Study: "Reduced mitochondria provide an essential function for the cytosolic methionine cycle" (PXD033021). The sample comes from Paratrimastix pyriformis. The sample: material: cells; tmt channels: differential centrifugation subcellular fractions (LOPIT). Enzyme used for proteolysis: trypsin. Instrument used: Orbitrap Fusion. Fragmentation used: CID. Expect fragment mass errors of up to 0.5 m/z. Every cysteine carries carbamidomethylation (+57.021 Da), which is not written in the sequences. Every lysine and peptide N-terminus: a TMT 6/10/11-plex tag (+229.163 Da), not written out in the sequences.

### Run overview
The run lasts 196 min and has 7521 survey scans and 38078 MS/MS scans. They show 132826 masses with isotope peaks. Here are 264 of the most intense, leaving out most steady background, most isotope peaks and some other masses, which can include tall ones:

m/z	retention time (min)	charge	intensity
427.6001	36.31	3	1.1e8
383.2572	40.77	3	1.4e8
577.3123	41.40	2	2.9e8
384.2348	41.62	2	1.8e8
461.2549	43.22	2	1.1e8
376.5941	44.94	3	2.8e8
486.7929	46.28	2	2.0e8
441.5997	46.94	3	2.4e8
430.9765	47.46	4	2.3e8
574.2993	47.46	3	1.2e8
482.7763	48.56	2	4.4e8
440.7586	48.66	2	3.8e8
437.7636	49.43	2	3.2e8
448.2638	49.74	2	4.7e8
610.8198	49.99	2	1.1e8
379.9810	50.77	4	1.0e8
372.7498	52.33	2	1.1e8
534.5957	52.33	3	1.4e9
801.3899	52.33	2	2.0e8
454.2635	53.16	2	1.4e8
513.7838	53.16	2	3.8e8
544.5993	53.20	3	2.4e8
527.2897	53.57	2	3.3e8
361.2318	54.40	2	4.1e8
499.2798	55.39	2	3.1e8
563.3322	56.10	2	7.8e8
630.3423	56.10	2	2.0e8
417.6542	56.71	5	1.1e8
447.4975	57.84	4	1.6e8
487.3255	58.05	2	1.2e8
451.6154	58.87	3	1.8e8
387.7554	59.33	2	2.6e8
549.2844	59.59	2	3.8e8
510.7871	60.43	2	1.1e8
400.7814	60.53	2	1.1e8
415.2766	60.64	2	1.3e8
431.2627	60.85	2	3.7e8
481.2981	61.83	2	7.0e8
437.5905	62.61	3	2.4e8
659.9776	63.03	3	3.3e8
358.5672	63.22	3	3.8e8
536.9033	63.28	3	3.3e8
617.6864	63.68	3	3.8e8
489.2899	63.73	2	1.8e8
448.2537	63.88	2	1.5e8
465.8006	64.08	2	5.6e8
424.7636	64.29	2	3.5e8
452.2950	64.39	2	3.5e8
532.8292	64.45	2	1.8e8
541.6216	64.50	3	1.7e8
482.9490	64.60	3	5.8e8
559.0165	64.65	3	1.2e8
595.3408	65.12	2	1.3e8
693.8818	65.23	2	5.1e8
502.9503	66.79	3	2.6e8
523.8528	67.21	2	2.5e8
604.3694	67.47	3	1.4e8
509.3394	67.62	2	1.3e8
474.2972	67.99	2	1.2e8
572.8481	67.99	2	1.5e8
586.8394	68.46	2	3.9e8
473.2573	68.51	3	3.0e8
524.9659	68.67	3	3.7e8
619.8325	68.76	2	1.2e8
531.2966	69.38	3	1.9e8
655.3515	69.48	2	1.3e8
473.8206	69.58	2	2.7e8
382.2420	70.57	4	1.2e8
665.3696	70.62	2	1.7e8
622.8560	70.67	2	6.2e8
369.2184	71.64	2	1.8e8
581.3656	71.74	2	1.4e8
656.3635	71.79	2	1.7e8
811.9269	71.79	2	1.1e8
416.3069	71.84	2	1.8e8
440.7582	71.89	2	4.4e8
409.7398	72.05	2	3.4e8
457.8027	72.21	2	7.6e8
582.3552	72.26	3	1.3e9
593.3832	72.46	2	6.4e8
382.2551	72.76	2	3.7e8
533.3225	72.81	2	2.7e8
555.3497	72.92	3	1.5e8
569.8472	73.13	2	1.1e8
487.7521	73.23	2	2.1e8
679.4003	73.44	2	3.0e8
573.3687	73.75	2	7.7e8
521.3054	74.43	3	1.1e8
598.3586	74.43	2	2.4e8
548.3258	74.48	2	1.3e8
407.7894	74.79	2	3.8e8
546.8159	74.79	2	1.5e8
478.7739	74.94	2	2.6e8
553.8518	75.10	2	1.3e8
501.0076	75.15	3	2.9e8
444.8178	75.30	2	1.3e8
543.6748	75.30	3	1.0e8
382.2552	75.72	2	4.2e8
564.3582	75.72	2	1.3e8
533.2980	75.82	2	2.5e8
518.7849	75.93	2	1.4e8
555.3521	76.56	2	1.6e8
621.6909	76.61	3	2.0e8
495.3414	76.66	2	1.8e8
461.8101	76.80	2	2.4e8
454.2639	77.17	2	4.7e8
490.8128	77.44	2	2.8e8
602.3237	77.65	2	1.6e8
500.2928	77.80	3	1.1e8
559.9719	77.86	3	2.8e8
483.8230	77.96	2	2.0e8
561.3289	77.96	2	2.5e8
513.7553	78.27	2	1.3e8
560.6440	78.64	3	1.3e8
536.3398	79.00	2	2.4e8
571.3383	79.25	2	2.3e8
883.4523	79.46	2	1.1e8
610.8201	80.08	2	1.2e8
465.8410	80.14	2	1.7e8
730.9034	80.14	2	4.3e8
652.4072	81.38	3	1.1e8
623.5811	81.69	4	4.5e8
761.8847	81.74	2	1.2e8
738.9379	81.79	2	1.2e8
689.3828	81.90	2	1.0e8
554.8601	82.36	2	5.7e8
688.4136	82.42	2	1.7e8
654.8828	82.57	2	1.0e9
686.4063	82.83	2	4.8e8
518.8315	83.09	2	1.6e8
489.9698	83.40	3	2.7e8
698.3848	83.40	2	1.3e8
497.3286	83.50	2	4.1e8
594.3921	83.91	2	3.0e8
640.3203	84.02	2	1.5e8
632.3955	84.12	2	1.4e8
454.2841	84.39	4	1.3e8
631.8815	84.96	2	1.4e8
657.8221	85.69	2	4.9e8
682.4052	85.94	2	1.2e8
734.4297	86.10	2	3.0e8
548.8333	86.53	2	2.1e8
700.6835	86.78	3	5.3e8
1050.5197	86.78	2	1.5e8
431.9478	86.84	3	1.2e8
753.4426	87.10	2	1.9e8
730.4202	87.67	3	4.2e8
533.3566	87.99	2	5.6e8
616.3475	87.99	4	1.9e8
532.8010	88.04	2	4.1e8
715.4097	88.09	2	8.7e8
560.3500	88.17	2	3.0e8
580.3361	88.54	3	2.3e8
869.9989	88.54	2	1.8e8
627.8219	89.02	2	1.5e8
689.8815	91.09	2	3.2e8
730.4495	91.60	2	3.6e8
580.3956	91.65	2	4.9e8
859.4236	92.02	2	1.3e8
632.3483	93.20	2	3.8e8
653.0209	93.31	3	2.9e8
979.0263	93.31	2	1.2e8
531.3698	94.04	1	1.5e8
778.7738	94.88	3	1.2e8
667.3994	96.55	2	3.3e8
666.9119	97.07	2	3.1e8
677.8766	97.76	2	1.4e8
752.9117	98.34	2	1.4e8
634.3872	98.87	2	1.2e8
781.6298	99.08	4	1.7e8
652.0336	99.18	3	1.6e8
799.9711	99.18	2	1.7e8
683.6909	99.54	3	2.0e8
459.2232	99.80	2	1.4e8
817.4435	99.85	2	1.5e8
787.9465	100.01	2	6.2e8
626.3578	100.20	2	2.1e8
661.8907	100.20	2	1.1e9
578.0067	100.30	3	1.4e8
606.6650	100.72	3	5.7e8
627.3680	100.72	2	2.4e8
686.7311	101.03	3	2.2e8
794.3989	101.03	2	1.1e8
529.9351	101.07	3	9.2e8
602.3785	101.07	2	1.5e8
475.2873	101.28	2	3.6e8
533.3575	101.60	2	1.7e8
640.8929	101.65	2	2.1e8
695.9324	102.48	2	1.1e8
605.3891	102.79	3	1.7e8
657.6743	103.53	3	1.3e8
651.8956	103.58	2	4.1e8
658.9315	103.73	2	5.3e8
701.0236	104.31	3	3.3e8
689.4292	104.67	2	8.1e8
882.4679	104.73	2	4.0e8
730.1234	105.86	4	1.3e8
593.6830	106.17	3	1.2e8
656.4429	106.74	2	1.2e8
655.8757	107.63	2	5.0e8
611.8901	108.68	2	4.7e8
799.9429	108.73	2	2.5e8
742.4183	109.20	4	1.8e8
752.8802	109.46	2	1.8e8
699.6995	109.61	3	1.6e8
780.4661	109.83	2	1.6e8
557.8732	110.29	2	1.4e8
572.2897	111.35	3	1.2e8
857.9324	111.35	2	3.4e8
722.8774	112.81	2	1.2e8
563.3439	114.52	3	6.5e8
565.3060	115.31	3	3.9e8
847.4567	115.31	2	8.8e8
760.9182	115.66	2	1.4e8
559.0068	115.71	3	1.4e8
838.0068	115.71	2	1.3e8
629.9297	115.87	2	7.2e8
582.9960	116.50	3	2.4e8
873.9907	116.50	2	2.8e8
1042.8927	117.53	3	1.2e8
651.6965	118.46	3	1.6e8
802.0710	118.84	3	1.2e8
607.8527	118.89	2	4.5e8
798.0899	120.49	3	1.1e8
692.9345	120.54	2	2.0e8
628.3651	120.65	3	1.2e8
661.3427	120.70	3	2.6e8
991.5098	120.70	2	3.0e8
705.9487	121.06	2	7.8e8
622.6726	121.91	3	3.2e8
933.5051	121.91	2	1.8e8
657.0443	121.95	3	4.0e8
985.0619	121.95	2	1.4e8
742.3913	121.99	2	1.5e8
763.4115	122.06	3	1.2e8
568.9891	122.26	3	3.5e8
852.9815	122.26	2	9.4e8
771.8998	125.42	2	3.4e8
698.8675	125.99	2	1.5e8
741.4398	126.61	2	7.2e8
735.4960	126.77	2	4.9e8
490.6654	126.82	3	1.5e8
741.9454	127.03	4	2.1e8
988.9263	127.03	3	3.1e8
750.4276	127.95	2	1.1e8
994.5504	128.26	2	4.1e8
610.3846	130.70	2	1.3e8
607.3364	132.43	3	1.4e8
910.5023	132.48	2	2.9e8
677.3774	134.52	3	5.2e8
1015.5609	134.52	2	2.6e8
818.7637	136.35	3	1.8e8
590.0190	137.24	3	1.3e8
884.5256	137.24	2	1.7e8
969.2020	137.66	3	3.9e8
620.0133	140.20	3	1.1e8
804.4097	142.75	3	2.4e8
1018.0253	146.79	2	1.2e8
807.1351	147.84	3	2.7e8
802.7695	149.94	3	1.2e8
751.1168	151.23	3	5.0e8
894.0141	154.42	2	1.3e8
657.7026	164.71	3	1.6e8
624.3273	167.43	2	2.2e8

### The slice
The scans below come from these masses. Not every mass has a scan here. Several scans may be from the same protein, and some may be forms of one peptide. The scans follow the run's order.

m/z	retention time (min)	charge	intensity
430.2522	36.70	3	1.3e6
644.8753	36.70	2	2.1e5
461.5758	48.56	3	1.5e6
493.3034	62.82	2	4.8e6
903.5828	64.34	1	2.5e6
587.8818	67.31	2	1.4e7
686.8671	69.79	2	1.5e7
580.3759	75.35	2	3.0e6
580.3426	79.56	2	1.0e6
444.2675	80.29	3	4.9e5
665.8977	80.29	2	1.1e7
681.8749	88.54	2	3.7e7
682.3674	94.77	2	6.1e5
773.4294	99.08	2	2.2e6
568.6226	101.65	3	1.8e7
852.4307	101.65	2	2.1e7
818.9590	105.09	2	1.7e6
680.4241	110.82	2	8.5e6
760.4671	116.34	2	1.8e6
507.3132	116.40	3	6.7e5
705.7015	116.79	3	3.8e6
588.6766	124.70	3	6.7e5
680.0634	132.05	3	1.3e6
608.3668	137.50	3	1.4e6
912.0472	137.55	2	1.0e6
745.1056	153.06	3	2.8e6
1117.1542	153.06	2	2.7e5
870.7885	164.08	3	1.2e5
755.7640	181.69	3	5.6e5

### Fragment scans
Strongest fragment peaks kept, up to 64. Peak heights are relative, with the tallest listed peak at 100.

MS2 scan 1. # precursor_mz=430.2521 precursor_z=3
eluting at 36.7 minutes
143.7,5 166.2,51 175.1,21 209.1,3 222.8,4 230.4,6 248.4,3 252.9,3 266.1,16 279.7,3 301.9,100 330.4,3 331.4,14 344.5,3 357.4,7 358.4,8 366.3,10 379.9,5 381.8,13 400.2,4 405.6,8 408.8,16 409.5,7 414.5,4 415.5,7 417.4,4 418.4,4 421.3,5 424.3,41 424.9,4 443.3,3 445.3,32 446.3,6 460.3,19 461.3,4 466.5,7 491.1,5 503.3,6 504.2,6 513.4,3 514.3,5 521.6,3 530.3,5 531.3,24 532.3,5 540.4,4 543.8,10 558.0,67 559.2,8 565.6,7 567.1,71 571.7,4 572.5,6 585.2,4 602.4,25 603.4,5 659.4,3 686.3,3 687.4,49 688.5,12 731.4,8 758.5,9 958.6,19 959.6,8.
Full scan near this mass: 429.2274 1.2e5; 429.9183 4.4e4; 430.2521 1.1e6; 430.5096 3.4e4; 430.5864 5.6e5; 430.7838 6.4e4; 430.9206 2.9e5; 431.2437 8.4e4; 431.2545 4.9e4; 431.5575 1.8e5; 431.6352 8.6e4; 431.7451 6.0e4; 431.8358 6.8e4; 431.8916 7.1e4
Proposed peptides:
* VMAAREARR 90%
Annotated peaks: 175.1 [y1]; 331.4 [y2]; 166.2 [y2++]; 266.1 [y4++]; 687.4 [y5]; 415.5 [y7++]; 460.3 [b2]; 602.4 [b4]; 301.9 [b4++]; 958.6 [b7]; 558.0 [b8++]; 503.3 [a3]; 531.3 [y4 or b3]; 758.5 [y6 or b5]; 424.3 [prec-H2O+++]; 461.3 [b2 13C]; 603.4 [b4 13C]; 688.5 [y5 13C]; 959.6 [b7 13C]

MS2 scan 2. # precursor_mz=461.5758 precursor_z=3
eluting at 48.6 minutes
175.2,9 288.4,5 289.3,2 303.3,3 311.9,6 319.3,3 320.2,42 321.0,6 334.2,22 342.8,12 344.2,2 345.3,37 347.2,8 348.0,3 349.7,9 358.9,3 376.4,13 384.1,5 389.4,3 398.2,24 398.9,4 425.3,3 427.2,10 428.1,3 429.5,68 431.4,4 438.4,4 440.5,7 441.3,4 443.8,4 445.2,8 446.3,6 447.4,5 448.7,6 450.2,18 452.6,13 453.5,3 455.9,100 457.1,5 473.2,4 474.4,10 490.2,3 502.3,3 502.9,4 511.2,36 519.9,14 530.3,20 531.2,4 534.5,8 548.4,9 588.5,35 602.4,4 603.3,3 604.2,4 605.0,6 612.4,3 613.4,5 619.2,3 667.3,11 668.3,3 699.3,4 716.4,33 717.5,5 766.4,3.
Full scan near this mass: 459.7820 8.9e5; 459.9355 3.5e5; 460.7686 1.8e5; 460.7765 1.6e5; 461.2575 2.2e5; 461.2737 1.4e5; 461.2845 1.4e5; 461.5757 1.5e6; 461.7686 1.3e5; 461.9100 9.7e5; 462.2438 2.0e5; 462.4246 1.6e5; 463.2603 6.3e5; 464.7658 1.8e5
Proposed peptides:
* DQGHQNWLR 99%
Annotated peaks: 175.2 [y1]; 474.4 [y3]; 588.5 [y4]; 716.4 [y5]; 358.9 [y5++]; 427.2 [y6++]; 519.9 [y8++]; 347.2 [y8+++]; 345.3 [b1]; 473.2 [b2]; 530.3 [b3]; 667.3 [b4]; 334.2 [b4++]; 398.2 [b5++]; 548.4 [b7++]; 605.0 [b8++]; 531.2 [b3 13C]; 668.3 [b4 13C]; 717.5 [y5 13C]

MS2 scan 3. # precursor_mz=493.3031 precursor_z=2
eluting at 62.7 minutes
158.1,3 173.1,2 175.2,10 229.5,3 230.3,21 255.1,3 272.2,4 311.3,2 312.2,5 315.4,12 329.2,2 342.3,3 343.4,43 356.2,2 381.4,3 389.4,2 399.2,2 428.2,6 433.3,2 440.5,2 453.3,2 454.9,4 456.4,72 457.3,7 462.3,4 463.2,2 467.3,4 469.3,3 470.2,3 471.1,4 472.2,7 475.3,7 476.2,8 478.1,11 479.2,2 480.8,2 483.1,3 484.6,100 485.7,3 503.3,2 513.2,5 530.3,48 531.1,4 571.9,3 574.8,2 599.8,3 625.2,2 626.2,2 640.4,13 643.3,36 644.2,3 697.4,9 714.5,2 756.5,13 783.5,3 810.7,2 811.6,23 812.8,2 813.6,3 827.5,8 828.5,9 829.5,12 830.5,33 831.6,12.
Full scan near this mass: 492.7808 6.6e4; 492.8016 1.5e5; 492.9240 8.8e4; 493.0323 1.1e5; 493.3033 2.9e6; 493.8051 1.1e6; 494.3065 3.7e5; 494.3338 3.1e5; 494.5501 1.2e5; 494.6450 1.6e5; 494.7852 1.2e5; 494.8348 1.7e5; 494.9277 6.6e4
Proposed peptides:
* LLPSGNR 99%
Annotated peaks: 175.2 [y1]; 433.3 [y4]; 530.3 [y5]; 643.3 [y6]; 343.4 [b1]; 456.4 [b2]; 640.4 [b4]; 697.4 [b5]; 811.6 [b6]; 158.1 [y1-NH3]; 272.2 [y2-NH3]; 329.2 [y3-NH3]; 315.4 [a1]; 484.6 [prec-H2O++]; 457.3 [b2 13C]; 531.1 [y5 13C]; 644.2 [y6 13C]

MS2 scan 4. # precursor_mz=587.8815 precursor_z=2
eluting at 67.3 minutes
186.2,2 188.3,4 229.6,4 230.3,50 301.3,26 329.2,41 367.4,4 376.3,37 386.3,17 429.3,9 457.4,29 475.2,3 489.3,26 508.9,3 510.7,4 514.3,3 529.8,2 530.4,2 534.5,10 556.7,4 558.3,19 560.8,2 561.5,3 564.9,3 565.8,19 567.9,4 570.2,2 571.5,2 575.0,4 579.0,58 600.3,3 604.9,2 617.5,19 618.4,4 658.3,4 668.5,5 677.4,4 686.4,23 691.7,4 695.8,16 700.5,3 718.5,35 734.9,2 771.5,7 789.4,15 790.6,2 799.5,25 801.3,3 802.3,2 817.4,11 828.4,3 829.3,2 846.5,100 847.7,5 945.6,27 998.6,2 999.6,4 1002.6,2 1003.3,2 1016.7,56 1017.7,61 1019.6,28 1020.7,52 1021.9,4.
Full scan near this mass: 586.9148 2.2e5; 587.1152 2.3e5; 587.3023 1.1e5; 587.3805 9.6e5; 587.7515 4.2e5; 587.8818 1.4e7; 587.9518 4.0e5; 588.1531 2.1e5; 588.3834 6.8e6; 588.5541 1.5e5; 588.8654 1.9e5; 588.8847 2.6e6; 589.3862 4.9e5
Proposed peptides:
* VGATQLK 99%
Annotated peaks: 376.3 [y1]; 489.3 [y2]; 617.5 [y3]; 718.5 [y4]; 789.4 [y5]; 846.5 [y6]; 329.2 [b1]; 386.3 [b2]; 457.4 [b3]; 558.3 [b4]; 686.4 [b5]; 799.5 [b6]; 600.3 [y3-NH3]; 700.5 [y4-H2O]; 828.4 [y6-H2O]; 668.5 [b5-H2O]; 301.3 [a1]; 429.3 [a3]; 530.4 [a4]; 579.0 [prec-H2O++]; 618.4 [y3 13C]; 847.7 [y6 13C]

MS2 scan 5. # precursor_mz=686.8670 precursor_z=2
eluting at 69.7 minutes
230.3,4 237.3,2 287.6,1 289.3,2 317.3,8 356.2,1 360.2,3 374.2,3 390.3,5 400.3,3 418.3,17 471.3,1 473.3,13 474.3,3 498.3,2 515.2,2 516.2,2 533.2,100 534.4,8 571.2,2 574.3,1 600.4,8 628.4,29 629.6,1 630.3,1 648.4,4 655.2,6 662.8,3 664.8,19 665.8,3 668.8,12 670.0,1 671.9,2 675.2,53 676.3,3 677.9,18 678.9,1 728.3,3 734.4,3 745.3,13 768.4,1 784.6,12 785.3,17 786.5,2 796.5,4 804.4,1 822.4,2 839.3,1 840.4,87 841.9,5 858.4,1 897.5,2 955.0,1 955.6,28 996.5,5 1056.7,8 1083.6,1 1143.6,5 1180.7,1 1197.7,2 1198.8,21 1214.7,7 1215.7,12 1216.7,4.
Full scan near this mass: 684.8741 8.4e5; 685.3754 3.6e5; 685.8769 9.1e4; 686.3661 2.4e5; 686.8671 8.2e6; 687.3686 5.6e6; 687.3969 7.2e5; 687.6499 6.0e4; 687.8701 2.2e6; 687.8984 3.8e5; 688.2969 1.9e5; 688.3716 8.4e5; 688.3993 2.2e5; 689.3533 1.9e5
Proposed peptides:
* STPIPDGVSDR 99%
Annotated peaks: 533.2 [y5]; 648.4 [y6]; 745.3 [y7]; 955.6 [y9]; 1056.7 [y10]; 317.3 [b1]; 418.3 [b2]; 628.4 [b4]; 840.4 [b6]; 897.5 [b7]; 996.5 [b8]; 1198.8 [b10]; 360.2 [y3-NH3]; 516.2 [y5-NH3]; 728.3 [y7-NH3]; 400.3 [b2-H2O]; 289.3 [a1]; 390.3 [a2]; 600.4 [a4]; 677.9 [prec-H2O++]; 534.4 [y5 13C]; 629.6 [b4 13C]

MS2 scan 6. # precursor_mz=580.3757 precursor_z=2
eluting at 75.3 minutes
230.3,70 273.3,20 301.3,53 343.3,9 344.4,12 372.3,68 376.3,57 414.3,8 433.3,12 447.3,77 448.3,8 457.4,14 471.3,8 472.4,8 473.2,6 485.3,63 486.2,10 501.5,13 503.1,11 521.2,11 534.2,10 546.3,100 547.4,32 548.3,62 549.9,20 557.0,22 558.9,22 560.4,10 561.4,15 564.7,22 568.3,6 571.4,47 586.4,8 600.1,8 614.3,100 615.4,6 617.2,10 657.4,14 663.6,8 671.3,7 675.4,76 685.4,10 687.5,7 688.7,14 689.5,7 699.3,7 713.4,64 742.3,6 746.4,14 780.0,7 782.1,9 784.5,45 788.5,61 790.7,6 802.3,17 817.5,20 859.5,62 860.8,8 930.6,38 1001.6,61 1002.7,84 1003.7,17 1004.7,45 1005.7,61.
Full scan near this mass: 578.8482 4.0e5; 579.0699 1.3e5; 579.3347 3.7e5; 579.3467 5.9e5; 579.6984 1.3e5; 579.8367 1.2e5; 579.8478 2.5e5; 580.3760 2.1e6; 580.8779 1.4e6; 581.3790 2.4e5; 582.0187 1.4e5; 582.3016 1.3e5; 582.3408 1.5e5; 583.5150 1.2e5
Proposed peptides:
* AALEVAK 98%
Annotated peaks: 376.3 [y1]; 447.3 [y2]; 546.3 [y3]; 675.4 [y4]; 788.5 [y5]; 859.5 [y6]; 301.3 [b1]; 372.3 [b2]; 485.3 [b3]; 614.3 [b4]; 713.4 [b5]; 784.5 [b6]; 657.4 [y4-H2O]; 273.3 [a1]; 344.4 [a2]; 457.4 [a3]; 586.4 [a4]; 685.4 [a5]; 571.4 [prec-H2O++]; 448.3 [y2 13C]; 486.2 [b3 13C]; 547.4 [y3 13C]; 615.4 [b4 13C]

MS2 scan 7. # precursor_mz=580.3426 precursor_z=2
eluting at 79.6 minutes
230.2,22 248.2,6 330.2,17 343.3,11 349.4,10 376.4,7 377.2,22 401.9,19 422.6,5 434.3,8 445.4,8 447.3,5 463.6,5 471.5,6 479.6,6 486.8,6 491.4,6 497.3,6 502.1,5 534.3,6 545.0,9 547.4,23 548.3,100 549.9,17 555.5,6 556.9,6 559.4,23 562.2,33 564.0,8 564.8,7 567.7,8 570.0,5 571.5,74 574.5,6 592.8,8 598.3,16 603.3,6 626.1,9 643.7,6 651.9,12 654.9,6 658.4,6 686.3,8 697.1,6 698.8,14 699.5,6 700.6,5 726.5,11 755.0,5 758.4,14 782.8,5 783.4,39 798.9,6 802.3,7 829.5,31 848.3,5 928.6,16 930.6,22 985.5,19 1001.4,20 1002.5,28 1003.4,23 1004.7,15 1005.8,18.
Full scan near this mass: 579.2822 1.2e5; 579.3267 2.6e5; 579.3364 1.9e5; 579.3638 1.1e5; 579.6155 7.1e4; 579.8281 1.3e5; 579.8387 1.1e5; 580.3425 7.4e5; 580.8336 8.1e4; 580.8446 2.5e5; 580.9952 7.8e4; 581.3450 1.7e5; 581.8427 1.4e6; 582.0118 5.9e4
Proposed peptides:
* FGGAPVAVGR 99%
Annotated peaks: 598.3 [y6]; 726.5 [y8]; 783.4 [y9]; 377.2 [b1]; 434.3 [b2]; 562.2 [b4]; 758.4 [b6]; 829.5 [b7]; 928.6 [b8]; 985.5 [b9]; 349.4 [a1]; 534.3 [a4]; 571.5 [prec-H2O++]

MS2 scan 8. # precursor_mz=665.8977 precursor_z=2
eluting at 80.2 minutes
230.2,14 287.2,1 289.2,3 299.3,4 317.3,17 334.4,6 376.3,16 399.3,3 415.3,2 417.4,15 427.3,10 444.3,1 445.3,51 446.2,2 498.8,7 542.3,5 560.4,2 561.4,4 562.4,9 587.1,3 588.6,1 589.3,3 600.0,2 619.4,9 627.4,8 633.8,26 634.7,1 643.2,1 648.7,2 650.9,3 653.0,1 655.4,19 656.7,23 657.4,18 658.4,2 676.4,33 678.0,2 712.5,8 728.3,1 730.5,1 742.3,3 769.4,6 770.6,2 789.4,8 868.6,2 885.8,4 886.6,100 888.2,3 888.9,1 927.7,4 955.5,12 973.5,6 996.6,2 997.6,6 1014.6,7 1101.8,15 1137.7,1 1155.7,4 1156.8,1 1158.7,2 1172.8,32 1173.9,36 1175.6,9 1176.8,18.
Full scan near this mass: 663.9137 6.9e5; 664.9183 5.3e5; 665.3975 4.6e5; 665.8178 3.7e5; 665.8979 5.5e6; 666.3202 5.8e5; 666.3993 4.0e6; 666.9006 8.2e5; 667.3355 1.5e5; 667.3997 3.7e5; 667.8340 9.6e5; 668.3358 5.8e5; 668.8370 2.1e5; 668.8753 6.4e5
Proposed peptides:
* SQPIGGWK 99%
Annotated peaks: 376.3 [y1]; 562.4 [y2]; 619.4 [y3]; 676.4 [y4]; 789.4 [y5]; 886.6 [y6]; 1014.6 [y7]; 317.3 [b1]; 445.3 [b2]; 542.3 [b3]; 655.4 [b4]; 712.5 [b5]; 769.4 [b6]; 955.5 [b7]; 997.6 [y7-NH3]; 427.3 [b2-H2O]; 289.2 [a1]; 417.4 [a2]; 627.4 [a4]; 656.7 [prec-H2O++]; 446.2 [b2 13C]; 770.6 [b6 13C]

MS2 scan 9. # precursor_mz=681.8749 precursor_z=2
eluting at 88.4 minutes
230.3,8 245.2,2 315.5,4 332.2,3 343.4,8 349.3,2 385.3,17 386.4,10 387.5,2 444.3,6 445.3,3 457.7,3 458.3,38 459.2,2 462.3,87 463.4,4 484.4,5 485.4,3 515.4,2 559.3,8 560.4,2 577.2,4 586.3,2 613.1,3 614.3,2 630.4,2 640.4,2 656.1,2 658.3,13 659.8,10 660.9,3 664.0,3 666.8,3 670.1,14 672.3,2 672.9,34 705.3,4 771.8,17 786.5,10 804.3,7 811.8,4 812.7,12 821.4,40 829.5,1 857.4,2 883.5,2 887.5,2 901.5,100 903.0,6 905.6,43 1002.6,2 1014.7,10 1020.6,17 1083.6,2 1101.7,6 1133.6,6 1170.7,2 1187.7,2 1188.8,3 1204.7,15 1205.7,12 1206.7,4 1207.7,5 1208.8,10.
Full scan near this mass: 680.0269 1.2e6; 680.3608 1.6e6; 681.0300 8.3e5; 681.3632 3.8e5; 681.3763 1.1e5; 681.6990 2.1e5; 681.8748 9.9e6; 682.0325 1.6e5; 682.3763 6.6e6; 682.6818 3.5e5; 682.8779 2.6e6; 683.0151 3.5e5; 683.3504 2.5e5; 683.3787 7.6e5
Proposed peptides:
* LDTVQDLSSR 99%
Annotated peaks: 349.3 [y3]; 462.3 [y4]; 577.2 [y5]; 705.3 [y6]; 804.3 [y7]; 905.6 [y8]; 1020.6 [y9]; 343.4 [b1]; 458.3 [b2]; 559.3 [b3]; 658.3 [b4]; 786.5 [b5]; 901.5 [b6]; 1014.7 [b7]; 1101.7 [b8]; 1188.8 [b9]; 245.2 [y2-NH3]; 332.2 [y3-NH3]; 887.5 [y8-H2O]; 1170.7 [b9-H2O]; 315.5 [a1]; 630.4 [a4]; 672.9 [prec-H2O++]; 459.2 [b2 13C]; 463.4 [y4 13C]

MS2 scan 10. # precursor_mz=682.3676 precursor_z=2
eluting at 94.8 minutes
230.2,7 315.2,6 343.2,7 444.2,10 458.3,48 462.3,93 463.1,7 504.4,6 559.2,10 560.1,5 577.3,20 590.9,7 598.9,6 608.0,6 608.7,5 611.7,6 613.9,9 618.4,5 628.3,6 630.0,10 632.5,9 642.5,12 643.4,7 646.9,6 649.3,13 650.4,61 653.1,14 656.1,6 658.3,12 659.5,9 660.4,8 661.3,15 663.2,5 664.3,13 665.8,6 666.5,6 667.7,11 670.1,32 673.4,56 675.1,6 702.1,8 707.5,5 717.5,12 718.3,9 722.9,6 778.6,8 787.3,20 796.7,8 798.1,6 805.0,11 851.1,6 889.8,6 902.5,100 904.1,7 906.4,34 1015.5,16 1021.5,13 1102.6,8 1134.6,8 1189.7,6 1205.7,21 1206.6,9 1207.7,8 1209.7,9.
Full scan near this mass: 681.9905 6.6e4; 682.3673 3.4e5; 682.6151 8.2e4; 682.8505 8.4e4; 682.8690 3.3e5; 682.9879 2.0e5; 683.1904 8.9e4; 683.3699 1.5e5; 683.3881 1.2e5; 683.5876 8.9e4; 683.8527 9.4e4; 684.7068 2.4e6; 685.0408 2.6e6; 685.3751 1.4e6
Relative to scan 9, this peptide measures about 0.99 Da heavier. Shared peaks include that scan's b1, b2, b3, b4, y4 and y5.
Proposed peptides:
* LDTVQ[Deamidated]DLSSR 98%
Annotated peaks: 462.3 [y4]; 577.3 [y5]; 906.4 [y8]; 1021.5 [y9]; 343.2 [b1]; 458.3 [b2]; 559.2 [b3]; 658.3 [b4]; 787.3 [b5]; 902.5 [b6]; 1015.5 [b7]; 1102.6 [b8]; 1189.7 [b9]; 444.2 [y4-H2O]; 315.2 [a1]; 673.4 [prec-H2O++]

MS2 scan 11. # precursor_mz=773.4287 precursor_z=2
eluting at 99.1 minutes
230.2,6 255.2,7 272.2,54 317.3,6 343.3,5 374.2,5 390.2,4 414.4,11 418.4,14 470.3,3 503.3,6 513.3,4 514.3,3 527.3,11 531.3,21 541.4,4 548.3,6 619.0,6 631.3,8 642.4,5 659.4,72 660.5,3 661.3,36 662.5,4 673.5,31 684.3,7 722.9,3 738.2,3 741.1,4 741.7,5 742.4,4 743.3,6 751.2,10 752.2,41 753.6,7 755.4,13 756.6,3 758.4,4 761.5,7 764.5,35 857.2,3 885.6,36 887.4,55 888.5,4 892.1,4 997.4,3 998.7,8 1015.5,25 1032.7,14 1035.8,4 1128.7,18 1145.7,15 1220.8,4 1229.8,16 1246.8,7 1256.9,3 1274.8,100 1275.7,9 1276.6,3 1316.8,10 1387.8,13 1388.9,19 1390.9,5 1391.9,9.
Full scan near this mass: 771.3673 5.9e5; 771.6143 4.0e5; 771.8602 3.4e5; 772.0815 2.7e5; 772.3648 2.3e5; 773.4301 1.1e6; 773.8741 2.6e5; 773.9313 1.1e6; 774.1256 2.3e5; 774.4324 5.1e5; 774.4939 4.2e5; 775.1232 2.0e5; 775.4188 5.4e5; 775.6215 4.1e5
Proposed peptides:
* STIQPEFLEPR 99%
Annotated peaks: 272.2 [y2]; 661.3 [y5]; 887.4 [y7]; 1015.5 [y8]; 1128.7 [y9]; 1229.8 [y10]; 317.3 [b1]; 418.4 [b2]; 531.3 [b3]; 659.4 [b4]; 885.6 [b6]; 1032.7 [b7]; 1145.7 [b8]; 1274.8 [b9]; 255.2 [y2-NH3]; 998.7 [y8-NH3]; 513.3 [b3-H2O]; 642.4 [b4-NH3]; 1256.9 [b9-H2O]; 390.2 [a2]; 503.3 [a3]; 631.3 [a4]; 1246.8 [a9]; 764.5 [prec-H2O++]; 660.5 [b4 13C]; 888.5 [y7 13C]; 1275.7 [b9 13C]

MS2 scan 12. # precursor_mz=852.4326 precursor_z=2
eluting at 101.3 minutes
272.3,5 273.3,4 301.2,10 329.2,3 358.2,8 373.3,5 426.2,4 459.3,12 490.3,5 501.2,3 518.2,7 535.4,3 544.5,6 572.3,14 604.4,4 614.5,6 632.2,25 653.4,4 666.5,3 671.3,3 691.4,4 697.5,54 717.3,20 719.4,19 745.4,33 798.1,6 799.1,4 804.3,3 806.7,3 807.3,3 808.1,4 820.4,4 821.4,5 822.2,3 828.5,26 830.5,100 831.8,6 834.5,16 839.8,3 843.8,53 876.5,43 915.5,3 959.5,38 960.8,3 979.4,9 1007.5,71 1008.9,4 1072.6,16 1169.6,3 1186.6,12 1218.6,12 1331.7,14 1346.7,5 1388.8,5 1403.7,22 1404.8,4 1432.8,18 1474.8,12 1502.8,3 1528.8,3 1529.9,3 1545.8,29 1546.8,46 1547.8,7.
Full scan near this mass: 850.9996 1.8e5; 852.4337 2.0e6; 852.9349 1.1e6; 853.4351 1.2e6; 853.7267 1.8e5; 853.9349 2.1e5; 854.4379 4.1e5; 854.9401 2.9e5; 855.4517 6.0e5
Proposed peptides:
* AGCNIMMPNITPR 99%
Annotated peaks: 272.3 [y2]; 373.3 [y3]; 697.5 [y6]; 828.5 [y7]; 959.5 [y8]; 1072.6 [y9]; 1186.6 [y10]; 1346.7 [y11]; 1403.7 [y12]; 301.2 [b1]; 358.2 [b2]; 518.2 [b3]; 632.2 [b4]; 745.4 [b5]; 876.5 [b6]; 1007.5 [b7]; 1218.6 [b9]; 1331.7 [b10]; 1432.8 [b11]; 1169.6 [y10-NH3]; 490.3 [a3]; 604.4 [a4]; 717.3 [a5]; 979.4 [a7]; 843.8 [prec-H2O++]

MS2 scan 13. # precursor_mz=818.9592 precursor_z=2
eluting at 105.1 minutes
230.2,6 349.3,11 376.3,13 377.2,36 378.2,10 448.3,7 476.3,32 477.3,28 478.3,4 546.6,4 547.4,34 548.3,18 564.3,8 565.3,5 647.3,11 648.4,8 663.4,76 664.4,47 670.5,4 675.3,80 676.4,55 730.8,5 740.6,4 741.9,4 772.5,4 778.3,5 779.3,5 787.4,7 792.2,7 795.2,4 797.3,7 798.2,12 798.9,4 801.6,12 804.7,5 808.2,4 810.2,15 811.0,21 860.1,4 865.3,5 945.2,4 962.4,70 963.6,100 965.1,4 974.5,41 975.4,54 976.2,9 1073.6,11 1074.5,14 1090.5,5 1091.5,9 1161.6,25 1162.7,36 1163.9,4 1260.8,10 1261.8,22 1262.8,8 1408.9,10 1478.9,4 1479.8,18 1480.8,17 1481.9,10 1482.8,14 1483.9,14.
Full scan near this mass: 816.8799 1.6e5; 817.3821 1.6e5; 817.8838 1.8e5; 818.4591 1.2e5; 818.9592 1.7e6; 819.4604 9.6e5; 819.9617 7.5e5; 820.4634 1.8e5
Proposed peptides:
* FVAQPSDWTK 99%
Annotated peaks: 376.3 [y1]; 477.3 [y2]; 663.4 [y3]; 865.3 [y5]; 962.4 [y6]; 1090.5 [y7]; 1161.6 [y8]; 1260.8 [y9]; 377.2 [b1]; 476.3 [b2]; 547.4 [b3]; 675.3 [b4]; 772.5 [b5]; 974.5 [b7]; 1073.6 [y7-NH3]; 349.3 [a1]; 448.3 [a2]; 810.2 [prec-H2O++]; 378.2 [b1 13C]; 478.3 [y2 13C]

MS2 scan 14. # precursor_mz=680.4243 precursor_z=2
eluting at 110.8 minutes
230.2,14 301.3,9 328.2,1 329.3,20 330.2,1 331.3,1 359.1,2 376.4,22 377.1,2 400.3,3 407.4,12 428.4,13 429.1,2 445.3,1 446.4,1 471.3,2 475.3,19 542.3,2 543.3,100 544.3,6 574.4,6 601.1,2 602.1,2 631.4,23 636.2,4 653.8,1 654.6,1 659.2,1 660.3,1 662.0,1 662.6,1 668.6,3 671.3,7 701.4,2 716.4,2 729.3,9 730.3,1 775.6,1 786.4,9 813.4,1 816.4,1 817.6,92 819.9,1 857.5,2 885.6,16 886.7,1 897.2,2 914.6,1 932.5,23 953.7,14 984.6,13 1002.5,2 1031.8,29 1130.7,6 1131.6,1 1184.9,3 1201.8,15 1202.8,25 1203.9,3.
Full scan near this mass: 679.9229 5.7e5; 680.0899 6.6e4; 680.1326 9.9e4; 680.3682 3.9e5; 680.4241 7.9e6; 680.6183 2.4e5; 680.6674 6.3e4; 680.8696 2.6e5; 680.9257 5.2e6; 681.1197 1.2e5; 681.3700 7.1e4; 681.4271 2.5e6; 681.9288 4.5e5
Proposed peptides:
* VVDWGVVK 99%
Annotated peaks: 376.4 [y1]; 475.3 [y2]; 574.4 [y3]; 631.4 [y4]; 817.6 [y5]; 932.5 [y6]; 1031.8 [y7]; 329.3 [b1]; 428.4 [b2]; 543.3 [b3]; 729.3 [b4]; 786.4 [b5]; 885.6 [b6]; 984.6 [b7]; 301.3 [a1]; 400.3 [a2]; 701.4 [a4]; 857.5 [a6]; 671.3 [prec-H2O++]; 544.3 [b3 13C]; 730.3 [b4 13C]; 886.7 [b6 13C]

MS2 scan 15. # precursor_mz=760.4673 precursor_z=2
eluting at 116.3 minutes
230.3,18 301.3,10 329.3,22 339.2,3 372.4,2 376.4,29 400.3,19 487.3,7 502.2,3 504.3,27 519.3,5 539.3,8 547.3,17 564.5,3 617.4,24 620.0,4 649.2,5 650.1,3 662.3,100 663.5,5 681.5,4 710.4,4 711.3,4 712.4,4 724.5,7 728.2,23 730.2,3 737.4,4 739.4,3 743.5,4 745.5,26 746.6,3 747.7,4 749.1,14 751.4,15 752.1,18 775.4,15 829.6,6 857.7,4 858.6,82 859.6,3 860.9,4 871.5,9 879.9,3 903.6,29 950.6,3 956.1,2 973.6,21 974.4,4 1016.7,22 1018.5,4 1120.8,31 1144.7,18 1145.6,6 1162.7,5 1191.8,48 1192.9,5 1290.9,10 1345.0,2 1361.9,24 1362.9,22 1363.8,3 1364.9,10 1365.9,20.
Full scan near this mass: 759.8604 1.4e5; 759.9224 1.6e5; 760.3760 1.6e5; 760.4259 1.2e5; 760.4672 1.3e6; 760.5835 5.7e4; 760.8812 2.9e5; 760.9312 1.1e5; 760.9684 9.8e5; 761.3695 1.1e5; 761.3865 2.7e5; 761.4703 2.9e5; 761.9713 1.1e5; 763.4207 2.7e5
Proposed peptides:
* VAFDIQIQK 99%
Annotated peaks: 376.4 [y1]; 504.3 [y2]; 617.4 [y3]; 745.5 [y4]; 858.6 [y5]; 973.6 [y6]; 1120.8 [y7]; 1191.8 [y8]; 329.3 [b1]; 400.3 [b2]; 547.3 [b3]; 662.3 [b4]; 775.4 [b5]; 903.6 [b6]; 1016.7 [b7]; 1144.7 [b8]; 301.3 [a1]; 372.4 [a2]; 519.3 [a3]; 751.4 [prec-H2O++]; 663.5 [b4 13C]; 746.6 [y4 13C]; 859.6 [y5 13C]; 974.4 [y6 13C]; 1145.6 [b8 13C]; 1192.9 [y8 13C]

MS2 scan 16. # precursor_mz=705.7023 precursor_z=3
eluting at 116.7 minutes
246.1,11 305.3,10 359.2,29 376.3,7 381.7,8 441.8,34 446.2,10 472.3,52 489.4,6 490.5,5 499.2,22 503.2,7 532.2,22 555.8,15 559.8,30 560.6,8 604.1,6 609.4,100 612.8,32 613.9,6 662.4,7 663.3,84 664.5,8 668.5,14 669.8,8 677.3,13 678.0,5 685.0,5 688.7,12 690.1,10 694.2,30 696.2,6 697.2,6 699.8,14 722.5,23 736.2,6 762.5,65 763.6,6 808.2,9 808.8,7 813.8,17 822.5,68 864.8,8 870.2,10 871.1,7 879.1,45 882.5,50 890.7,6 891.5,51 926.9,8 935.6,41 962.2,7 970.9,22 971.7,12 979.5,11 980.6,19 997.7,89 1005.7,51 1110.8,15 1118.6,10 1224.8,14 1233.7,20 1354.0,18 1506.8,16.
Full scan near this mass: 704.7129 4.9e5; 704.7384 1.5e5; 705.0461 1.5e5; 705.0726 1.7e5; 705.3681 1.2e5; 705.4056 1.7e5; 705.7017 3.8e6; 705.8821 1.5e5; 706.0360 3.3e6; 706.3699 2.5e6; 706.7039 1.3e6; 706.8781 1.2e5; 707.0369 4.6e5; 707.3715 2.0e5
Proposed peptides:
* TSNMVENLDCLHLLAR 99%
Annotated peaks: 246.1 [y2]; 359.2 [y3]; 472.3 [y4]; 609.4 [y5]; 305.3 [y5++]; 722.5 [y6]; 882.5 [y7]; 441.8 [y7++]; 997.7 [y8]; 499.2 [y8++]; 1110.8 [y9]; 555.8 [y9++]; 1224.8 [y10]; 612.8 [y10++]; 1354.0 [y11]; 677.3 [y11++]; 532.2 [b3]; 663.3 [b4]; 762.5 [b5]; 381.7 [b5++]; 891.5 [b6]; 1005.7 [b7]; 1118.6 [b8]; 559.8 [b8++]; 1233.7 [b9]; 1506.8 [b11]; 822.5 [b12++]; 879.1 [b13++]; 935.6 [b14++]; 970.9 [b15++]; 979.5 [y8-H2O]; 980.6 [y8-NH3]; 668.5 [y11-H2O++]; 870.2 [b13-H2O++]; 962.2 [b15-H2O++]; 813.8 [b12-H2O++ or b12-NH3++]; 699.8 [prec-H2O+++]; 763.6 [b5 13C]

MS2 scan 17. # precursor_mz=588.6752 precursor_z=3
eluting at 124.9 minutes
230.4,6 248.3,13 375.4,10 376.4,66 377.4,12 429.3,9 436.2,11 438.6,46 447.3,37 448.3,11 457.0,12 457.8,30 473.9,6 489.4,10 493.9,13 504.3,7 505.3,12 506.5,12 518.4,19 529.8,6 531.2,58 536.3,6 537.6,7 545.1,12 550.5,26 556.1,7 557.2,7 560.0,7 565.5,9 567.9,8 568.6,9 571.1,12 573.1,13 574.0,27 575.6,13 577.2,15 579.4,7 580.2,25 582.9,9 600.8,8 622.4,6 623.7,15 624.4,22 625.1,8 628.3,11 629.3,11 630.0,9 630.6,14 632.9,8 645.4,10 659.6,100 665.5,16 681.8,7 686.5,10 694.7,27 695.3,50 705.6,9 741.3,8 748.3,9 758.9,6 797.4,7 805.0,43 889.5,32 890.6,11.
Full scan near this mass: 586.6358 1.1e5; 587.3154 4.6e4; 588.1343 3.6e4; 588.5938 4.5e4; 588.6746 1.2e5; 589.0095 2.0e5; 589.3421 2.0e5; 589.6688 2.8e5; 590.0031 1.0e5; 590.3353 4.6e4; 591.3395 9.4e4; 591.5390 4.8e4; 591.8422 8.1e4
Proposed peptides:
* ETAWTAPIFAAK 99%
Annotated peaks: 376.4 [y1]; 447.3 [y2]; 518.4 [y3]; 665.5 [y4]; 438.6 [y6++]; 473.9 [y7++]; 889.5 [b6]; 493.9 [b7++]; 550.5 [b8++]; 659.6 [b10++]; 695.3 [b11++]; 582.9 [prec-H2O+++]; 377.4 [y1 13C]; 448.3 [y2 13C]; 890.6 [b6 13C]

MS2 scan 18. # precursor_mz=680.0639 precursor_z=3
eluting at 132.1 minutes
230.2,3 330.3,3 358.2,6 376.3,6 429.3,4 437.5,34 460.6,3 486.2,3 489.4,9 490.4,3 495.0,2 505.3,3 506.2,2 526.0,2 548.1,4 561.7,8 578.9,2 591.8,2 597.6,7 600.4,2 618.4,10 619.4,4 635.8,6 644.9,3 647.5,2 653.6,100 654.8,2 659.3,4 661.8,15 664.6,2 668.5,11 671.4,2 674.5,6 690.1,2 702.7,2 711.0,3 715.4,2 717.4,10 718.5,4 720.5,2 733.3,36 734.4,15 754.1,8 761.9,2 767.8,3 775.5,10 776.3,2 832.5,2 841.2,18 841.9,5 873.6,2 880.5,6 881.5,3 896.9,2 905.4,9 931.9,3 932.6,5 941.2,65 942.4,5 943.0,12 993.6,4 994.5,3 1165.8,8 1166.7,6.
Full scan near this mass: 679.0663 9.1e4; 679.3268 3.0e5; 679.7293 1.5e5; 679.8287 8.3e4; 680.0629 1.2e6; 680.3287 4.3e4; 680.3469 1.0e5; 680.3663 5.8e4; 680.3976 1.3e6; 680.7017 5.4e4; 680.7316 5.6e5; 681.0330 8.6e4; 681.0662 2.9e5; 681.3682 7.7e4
Proposed peptides:
* QFLDFIGDRVELK 99%
Annotated peaks: 376.3 [y1]; 489.4 [y2]; 717.4 [y4]; 873.6 [y5]; 437.5 [y5++]; 653.6 [y9++]; 841.2 [y12++]; 358.2 [b1]; 505.3 [b2]; 733.3 [b4]; 880.5 [b5]; 993.6 [b6]; 526.0 [b7++]; 661.8 [b9++]; 775.5 [b11++]; 618.4 [y3 or b3]; 490.4 [y2 13C]; 718.5 [y4 13C]; 734.4 [b4 13C]; 881.5 [b5 13C]

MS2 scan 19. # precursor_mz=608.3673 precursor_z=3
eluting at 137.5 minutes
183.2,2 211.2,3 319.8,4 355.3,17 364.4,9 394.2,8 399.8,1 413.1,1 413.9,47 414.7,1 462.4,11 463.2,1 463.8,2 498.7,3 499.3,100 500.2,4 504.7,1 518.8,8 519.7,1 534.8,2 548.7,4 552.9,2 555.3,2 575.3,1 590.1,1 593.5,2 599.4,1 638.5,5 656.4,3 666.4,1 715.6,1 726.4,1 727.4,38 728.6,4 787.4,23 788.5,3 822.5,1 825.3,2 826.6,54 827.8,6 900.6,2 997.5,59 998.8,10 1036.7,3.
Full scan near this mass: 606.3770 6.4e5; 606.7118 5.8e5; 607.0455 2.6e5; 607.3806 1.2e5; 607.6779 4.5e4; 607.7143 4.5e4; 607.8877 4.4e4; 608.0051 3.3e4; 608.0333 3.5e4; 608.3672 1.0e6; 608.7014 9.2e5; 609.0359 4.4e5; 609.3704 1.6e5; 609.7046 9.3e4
Proposed peptides:
* IVLTAVPLPDEASIR 99%
Annotated peaks: 787.4 [y7]; 394.2 [y7++]; 900.6 [y8]; 997.5 [y9]; 499.3 [y9++]; 548.7 [y10++]; 656.4 [b4]; 727.4 [b5]; 364.4 [b5++]; 826.6 [b6]; 413.9 [b6++]; 462.4 [b7++]; 1036.7 [b8]; 518.8 [b8++]; 638.5 [b4-H2O]; 728.6 [b5 13C]; 788.5 [y7 13C]; 827.8 [b6 13C]

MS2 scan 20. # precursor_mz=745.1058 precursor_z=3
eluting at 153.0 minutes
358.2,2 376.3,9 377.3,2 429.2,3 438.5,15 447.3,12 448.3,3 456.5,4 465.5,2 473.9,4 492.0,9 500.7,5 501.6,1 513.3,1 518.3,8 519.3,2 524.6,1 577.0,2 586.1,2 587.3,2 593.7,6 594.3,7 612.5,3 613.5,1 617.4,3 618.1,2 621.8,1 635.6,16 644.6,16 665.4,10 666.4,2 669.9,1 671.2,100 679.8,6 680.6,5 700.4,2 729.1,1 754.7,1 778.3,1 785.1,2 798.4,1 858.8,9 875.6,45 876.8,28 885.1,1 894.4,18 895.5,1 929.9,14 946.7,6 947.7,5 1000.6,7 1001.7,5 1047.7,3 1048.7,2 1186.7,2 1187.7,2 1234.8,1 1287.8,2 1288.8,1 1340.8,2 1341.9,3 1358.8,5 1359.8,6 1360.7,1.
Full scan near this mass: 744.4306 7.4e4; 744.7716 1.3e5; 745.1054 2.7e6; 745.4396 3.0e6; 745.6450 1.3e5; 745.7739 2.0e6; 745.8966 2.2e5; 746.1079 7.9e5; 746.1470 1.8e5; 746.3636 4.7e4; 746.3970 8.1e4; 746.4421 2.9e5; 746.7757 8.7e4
Compared with scan 17, this peptide measures about 469.29 Da heavier. The peaks in common include scan 17's y1, y2, y3, y4, y6++ and y7++. Shifted by that mass, divided by the ion's charge: scan 17's b6 to 1358.8 (b11 here), b8++ to 785.1 (b13++ here), b10++ to 894.4 (b15++ here), b11++ to 929.9 (b16++ here).
Proposed peptides:
* VLAVSETAWTAPIFAAK 99%
Annotated peaks: 376.3 [y1]; 447.3 [y2]; 518.3 [y3]; 665.4 [y4]; 875.6 [y6]; 438.5 [y6++]; 946.7 [y7]; 473.9 [y7++]; 1047.7 [y8]; 617.4 [y9++]; 612.5 [b4]; 1000.6 [b8]; 1186.7 [b9]; 1287.8 [b10]; 644.6 [b10++]; 1358.8 [b11]; 679.8 [b11++]; 785.1 [b13++]; 858.8 [b14++]; 894.4 [b15++]; 929.9 [b16++]; 492.0 [b8-H2O++]; 635.6 [b10-H2O++]; 1340.8 [b11-H2O]; 671.2 [b11-H2O++]; 377.3 [y1 13C]; 448.3 [y2 13C]; 519.3 [y3 13C]; 613.5 [b4 13C]; 666.4 [y4 13C]; 876.8 [y6 13C]; 947.7 [y7 13C]; 1001.7 [b8 13C]; 1048.7 [y8 13C]; 1288.8 [b10 13C]

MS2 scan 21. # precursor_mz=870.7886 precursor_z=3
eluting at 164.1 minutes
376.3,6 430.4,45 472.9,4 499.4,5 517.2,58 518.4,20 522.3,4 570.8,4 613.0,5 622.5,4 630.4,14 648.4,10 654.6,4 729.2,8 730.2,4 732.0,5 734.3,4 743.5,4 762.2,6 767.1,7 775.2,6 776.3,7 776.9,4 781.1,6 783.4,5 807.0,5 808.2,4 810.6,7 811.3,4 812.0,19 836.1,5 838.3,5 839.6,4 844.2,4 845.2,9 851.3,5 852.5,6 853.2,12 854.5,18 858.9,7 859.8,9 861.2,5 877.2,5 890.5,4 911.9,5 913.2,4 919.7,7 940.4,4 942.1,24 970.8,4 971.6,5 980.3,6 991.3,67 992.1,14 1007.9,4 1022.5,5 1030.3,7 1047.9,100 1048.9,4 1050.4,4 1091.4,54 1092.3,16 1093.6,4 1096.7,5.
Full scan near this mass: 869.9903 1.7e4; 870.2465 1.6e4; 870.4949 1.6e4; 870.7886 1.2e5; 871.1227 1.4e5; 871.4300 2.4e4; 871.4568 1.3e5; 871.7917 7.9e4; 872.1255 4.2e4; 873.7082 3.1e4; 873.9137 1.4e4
Proposed peptides:
* IVCYDVNMAATTALEVISPTGR 90%
Annotated peaks: 430.4 [y4]; 517.2 [y5]; 630.4 [y6]; 971.6 [y9]; 1093.6 [b7]; 648.4 [b9++]; 991.3 [b16++]; 1047.9 [b17++]; 1091.4 [b18++]; 518.4 [y5 13C]

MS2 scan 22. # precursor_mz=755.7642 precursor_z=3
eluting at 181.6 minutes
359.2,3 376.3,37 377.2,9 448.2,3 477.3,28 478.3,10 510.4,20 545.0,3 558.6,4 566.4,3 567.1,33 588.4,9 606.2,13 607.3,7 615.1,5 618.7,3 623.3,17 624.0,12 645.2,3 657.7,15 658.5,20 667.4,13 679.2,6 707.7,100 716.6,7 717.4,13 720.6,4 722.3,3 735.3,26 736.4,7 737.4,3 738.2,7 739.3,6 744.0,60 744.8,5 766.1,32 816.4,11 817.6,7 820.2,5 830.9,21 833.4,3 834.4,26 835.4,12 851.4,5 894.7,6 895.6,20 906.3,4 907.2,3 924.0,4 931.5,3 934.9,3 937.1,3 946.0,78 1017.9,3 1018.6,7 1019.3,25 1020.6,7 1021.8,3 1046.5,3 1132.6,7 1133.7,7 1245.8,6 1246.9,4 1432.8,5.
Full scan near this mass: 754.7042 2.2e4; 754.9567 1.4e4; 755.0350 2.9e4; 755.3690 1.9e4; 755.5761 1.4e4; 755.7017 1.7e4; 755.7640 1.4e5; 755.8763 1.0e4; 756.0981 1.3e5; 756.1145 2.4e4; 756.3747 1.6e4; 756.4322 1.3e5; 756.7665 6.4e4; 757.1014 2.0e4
Proposed peptides:
* DFSGVGNIILSVVEETK 99%
Annotated peaks: 376.3 [y1]; 477.3 [y2]; 606.2 [y3]; 834.4 [y5]; 1020.6 [y7]; 1133.7 [y8]; 624.0 [y9++]; 906.3 [b7]; 1019.3 [b8]; 510.4 [b8++]; 1132.6 [b9]; 623.3 [b10++]; 667.4 [b11++]; 830.9 [b14++]; 588.4 [y3-H2O]; 816.4 [y5-H2O]; 657.7 [b11-H2O++]; 707.7 [b12-H2O++]; 567.1 [y8++ or b9++]; 717.4 [b5-H2O or y4-H2O]; 735.3 [y4 or b5]; 766.1 [y12++ or b13++]; 377.2 [y1 13C]; 478.3 [y2 13C]; 817.6 [y5-H2O 13C]; 835.4 [y5 13C]; 907.2 [b7 13C]; 1021.8 [y7 13C]

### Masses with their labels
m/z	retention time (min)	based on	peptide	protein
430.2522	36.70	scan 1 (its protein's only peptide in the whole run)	VMAAREARR	CAMK protein kinase (A0ABQ8UIU9) (rests on one peptide)
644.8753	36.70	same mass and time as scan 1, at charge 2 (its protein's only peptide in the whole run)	VMAAREARR	CAMK protein kinase (A0ABQ8UIU9) (rests on one peptide)
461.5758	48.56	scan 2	DQGHQNWLR	Transcriptional repressor TCF25 (A0ABQ8UMW5)
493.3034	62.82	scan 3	LLPSGNR	Coatomer subunit delta (A0ABQ8UPJ9)
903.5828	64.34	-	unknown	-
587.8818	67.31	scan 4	VGATQLK	25.3 kDa vesicle transport protein (A0ABQ8UT58)
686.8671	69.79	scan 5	STPIPDGVSDR	Hydrogenase maturase HydE (M4QSW6)
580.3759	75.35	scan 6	AALEVAK	Transcriptional repressor TCF25 (A0ABQ8UMW5)
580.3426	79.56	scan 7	FGGAPVAVGR	Transcriptional repressor TCF25 (A0ABQ8UMW5)
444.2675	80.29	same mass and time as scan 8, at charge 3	SQPIGGWK	Cation Diffusion Facilitator (A0ABQ8UFA7)
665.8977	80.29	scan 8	SQPIGGWK	Cation Diffusion Facilitator (A0ABQ8UFA7)
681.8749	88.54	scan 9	LDTVQDLSSR	25.3 kDa vesicle transport protein (A0ABQ8UT58)
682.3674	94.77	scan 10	LDTVQ[Deamidated]DLSSR	25.3 kDa vesicle transport protein (A0ABQ8UT58)
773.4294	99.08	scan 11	STIQPEFLEPR	Cation Diffusion Facilitator (A0ABQ8UFA7)
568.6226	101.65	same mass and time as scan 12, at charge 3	AGCNIMMPNITPR	Hydrogenase maturase HydE (M4QSW6)
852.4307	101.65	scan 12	AGCNIMMPNITPR	Hydrogenase maturase HydE (M4QSW6)
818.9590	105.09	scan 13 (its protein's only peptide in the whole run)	FVAQPSDWTK	Penicillin amidase (A0ABQ8U8P4) (rests on one peptide)
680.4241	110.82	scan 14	VVDWGVVK	Hydrogenase maturase HydE (M4QSW6)
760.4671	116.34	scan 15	VAFDIQIQK	25.3 kDa vesicle transport protein (A0ABQ8UT58)
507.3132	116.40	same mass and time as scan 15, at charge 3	VAFDIQIQK	25.3 kDa vesicle transport protein (A0ABQ8UT58)
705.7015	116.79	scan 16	TSNMVENLDCLHLLAR	Coatomer subunit delta (A0ABQ8UPJ9)
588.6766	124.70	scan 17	ETAWTAPIFAAK	Phospholipase D3 (A0ABQ8U7I6)
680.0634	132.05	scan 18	QFLDFIGDRVELK	Phospholipase D3 (A0ABQ8U7I6)
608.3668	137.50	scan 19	IVLTAVPLPDEASIR	Coatomer subunit delta (A0ABQ8UPJ9)
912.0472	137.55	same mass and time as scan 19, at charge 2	IVLTAVPLPDEASIR	Coatomer subunit delta (A0ABQ8UPJ9)
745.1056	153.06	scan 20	VLAVSETAWTAPIFAAK	Phospholipase D3 (A0ABQ8U7I6)
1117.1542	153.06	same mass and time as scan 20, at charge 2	VLAVSETAWTAPIFAAK	Phospholipase D3 (A0ABQ8U7I6)
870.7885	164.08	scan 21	IVCYDVNMAATTALEVISPTGR	Hydrogenase maturase HydE (M4QSW6)
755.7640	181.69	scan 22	DFSGVGNIILSVVEETK	Phospholipase D3 (A0ABQ8U7I6)

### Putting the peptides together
- Scans 2, 6 and 7: 3 peptides of Transcriptional repressor TCF25 (PAPYR_4218, A0ABQ8UMW5). These scans cover residues 185-194, 495-501 and 713-721 of its 889 residues.
- Scans 3, 16 and 19: 3 peptides of Coatomer subunit delta (PAPYR_2526, A0ABQ8UPJ9). These scans cover residues 38-44 and 73-103 of its 287 residues.
- Scans 4, 9, 10 and 15: 3 peptides of 25.3 kDa vesicle transport protein (PAPYR_937, A0ABQ8UT58). These scans cover residues 112-120, 161-170 and 180-186 of its 215 residues.
- Scans 5, 12, 14 and 21: 4 peptides of Hydrogenase maturase HydE (PAPYR_4383, M4QSW6). These scans cover residues 35-45, 346-367, 373-385 and 427-434 of its 458 residues.
- Scans 8 and 11: 2 peptides of Cation Diffusion Facilitator (PAPYR_6479, A0ABQ8UFA7). These scans cover residues 386-396 and 421-428 of its 470 residues.
- Scans 17, 18, 20 and 22: 4 peptides of Phospholipase D3 (PAPYR_9771, A0ABQ8U7I6). These scans cover residues 455-471, 586-598 and 743-759 of its 778 residues.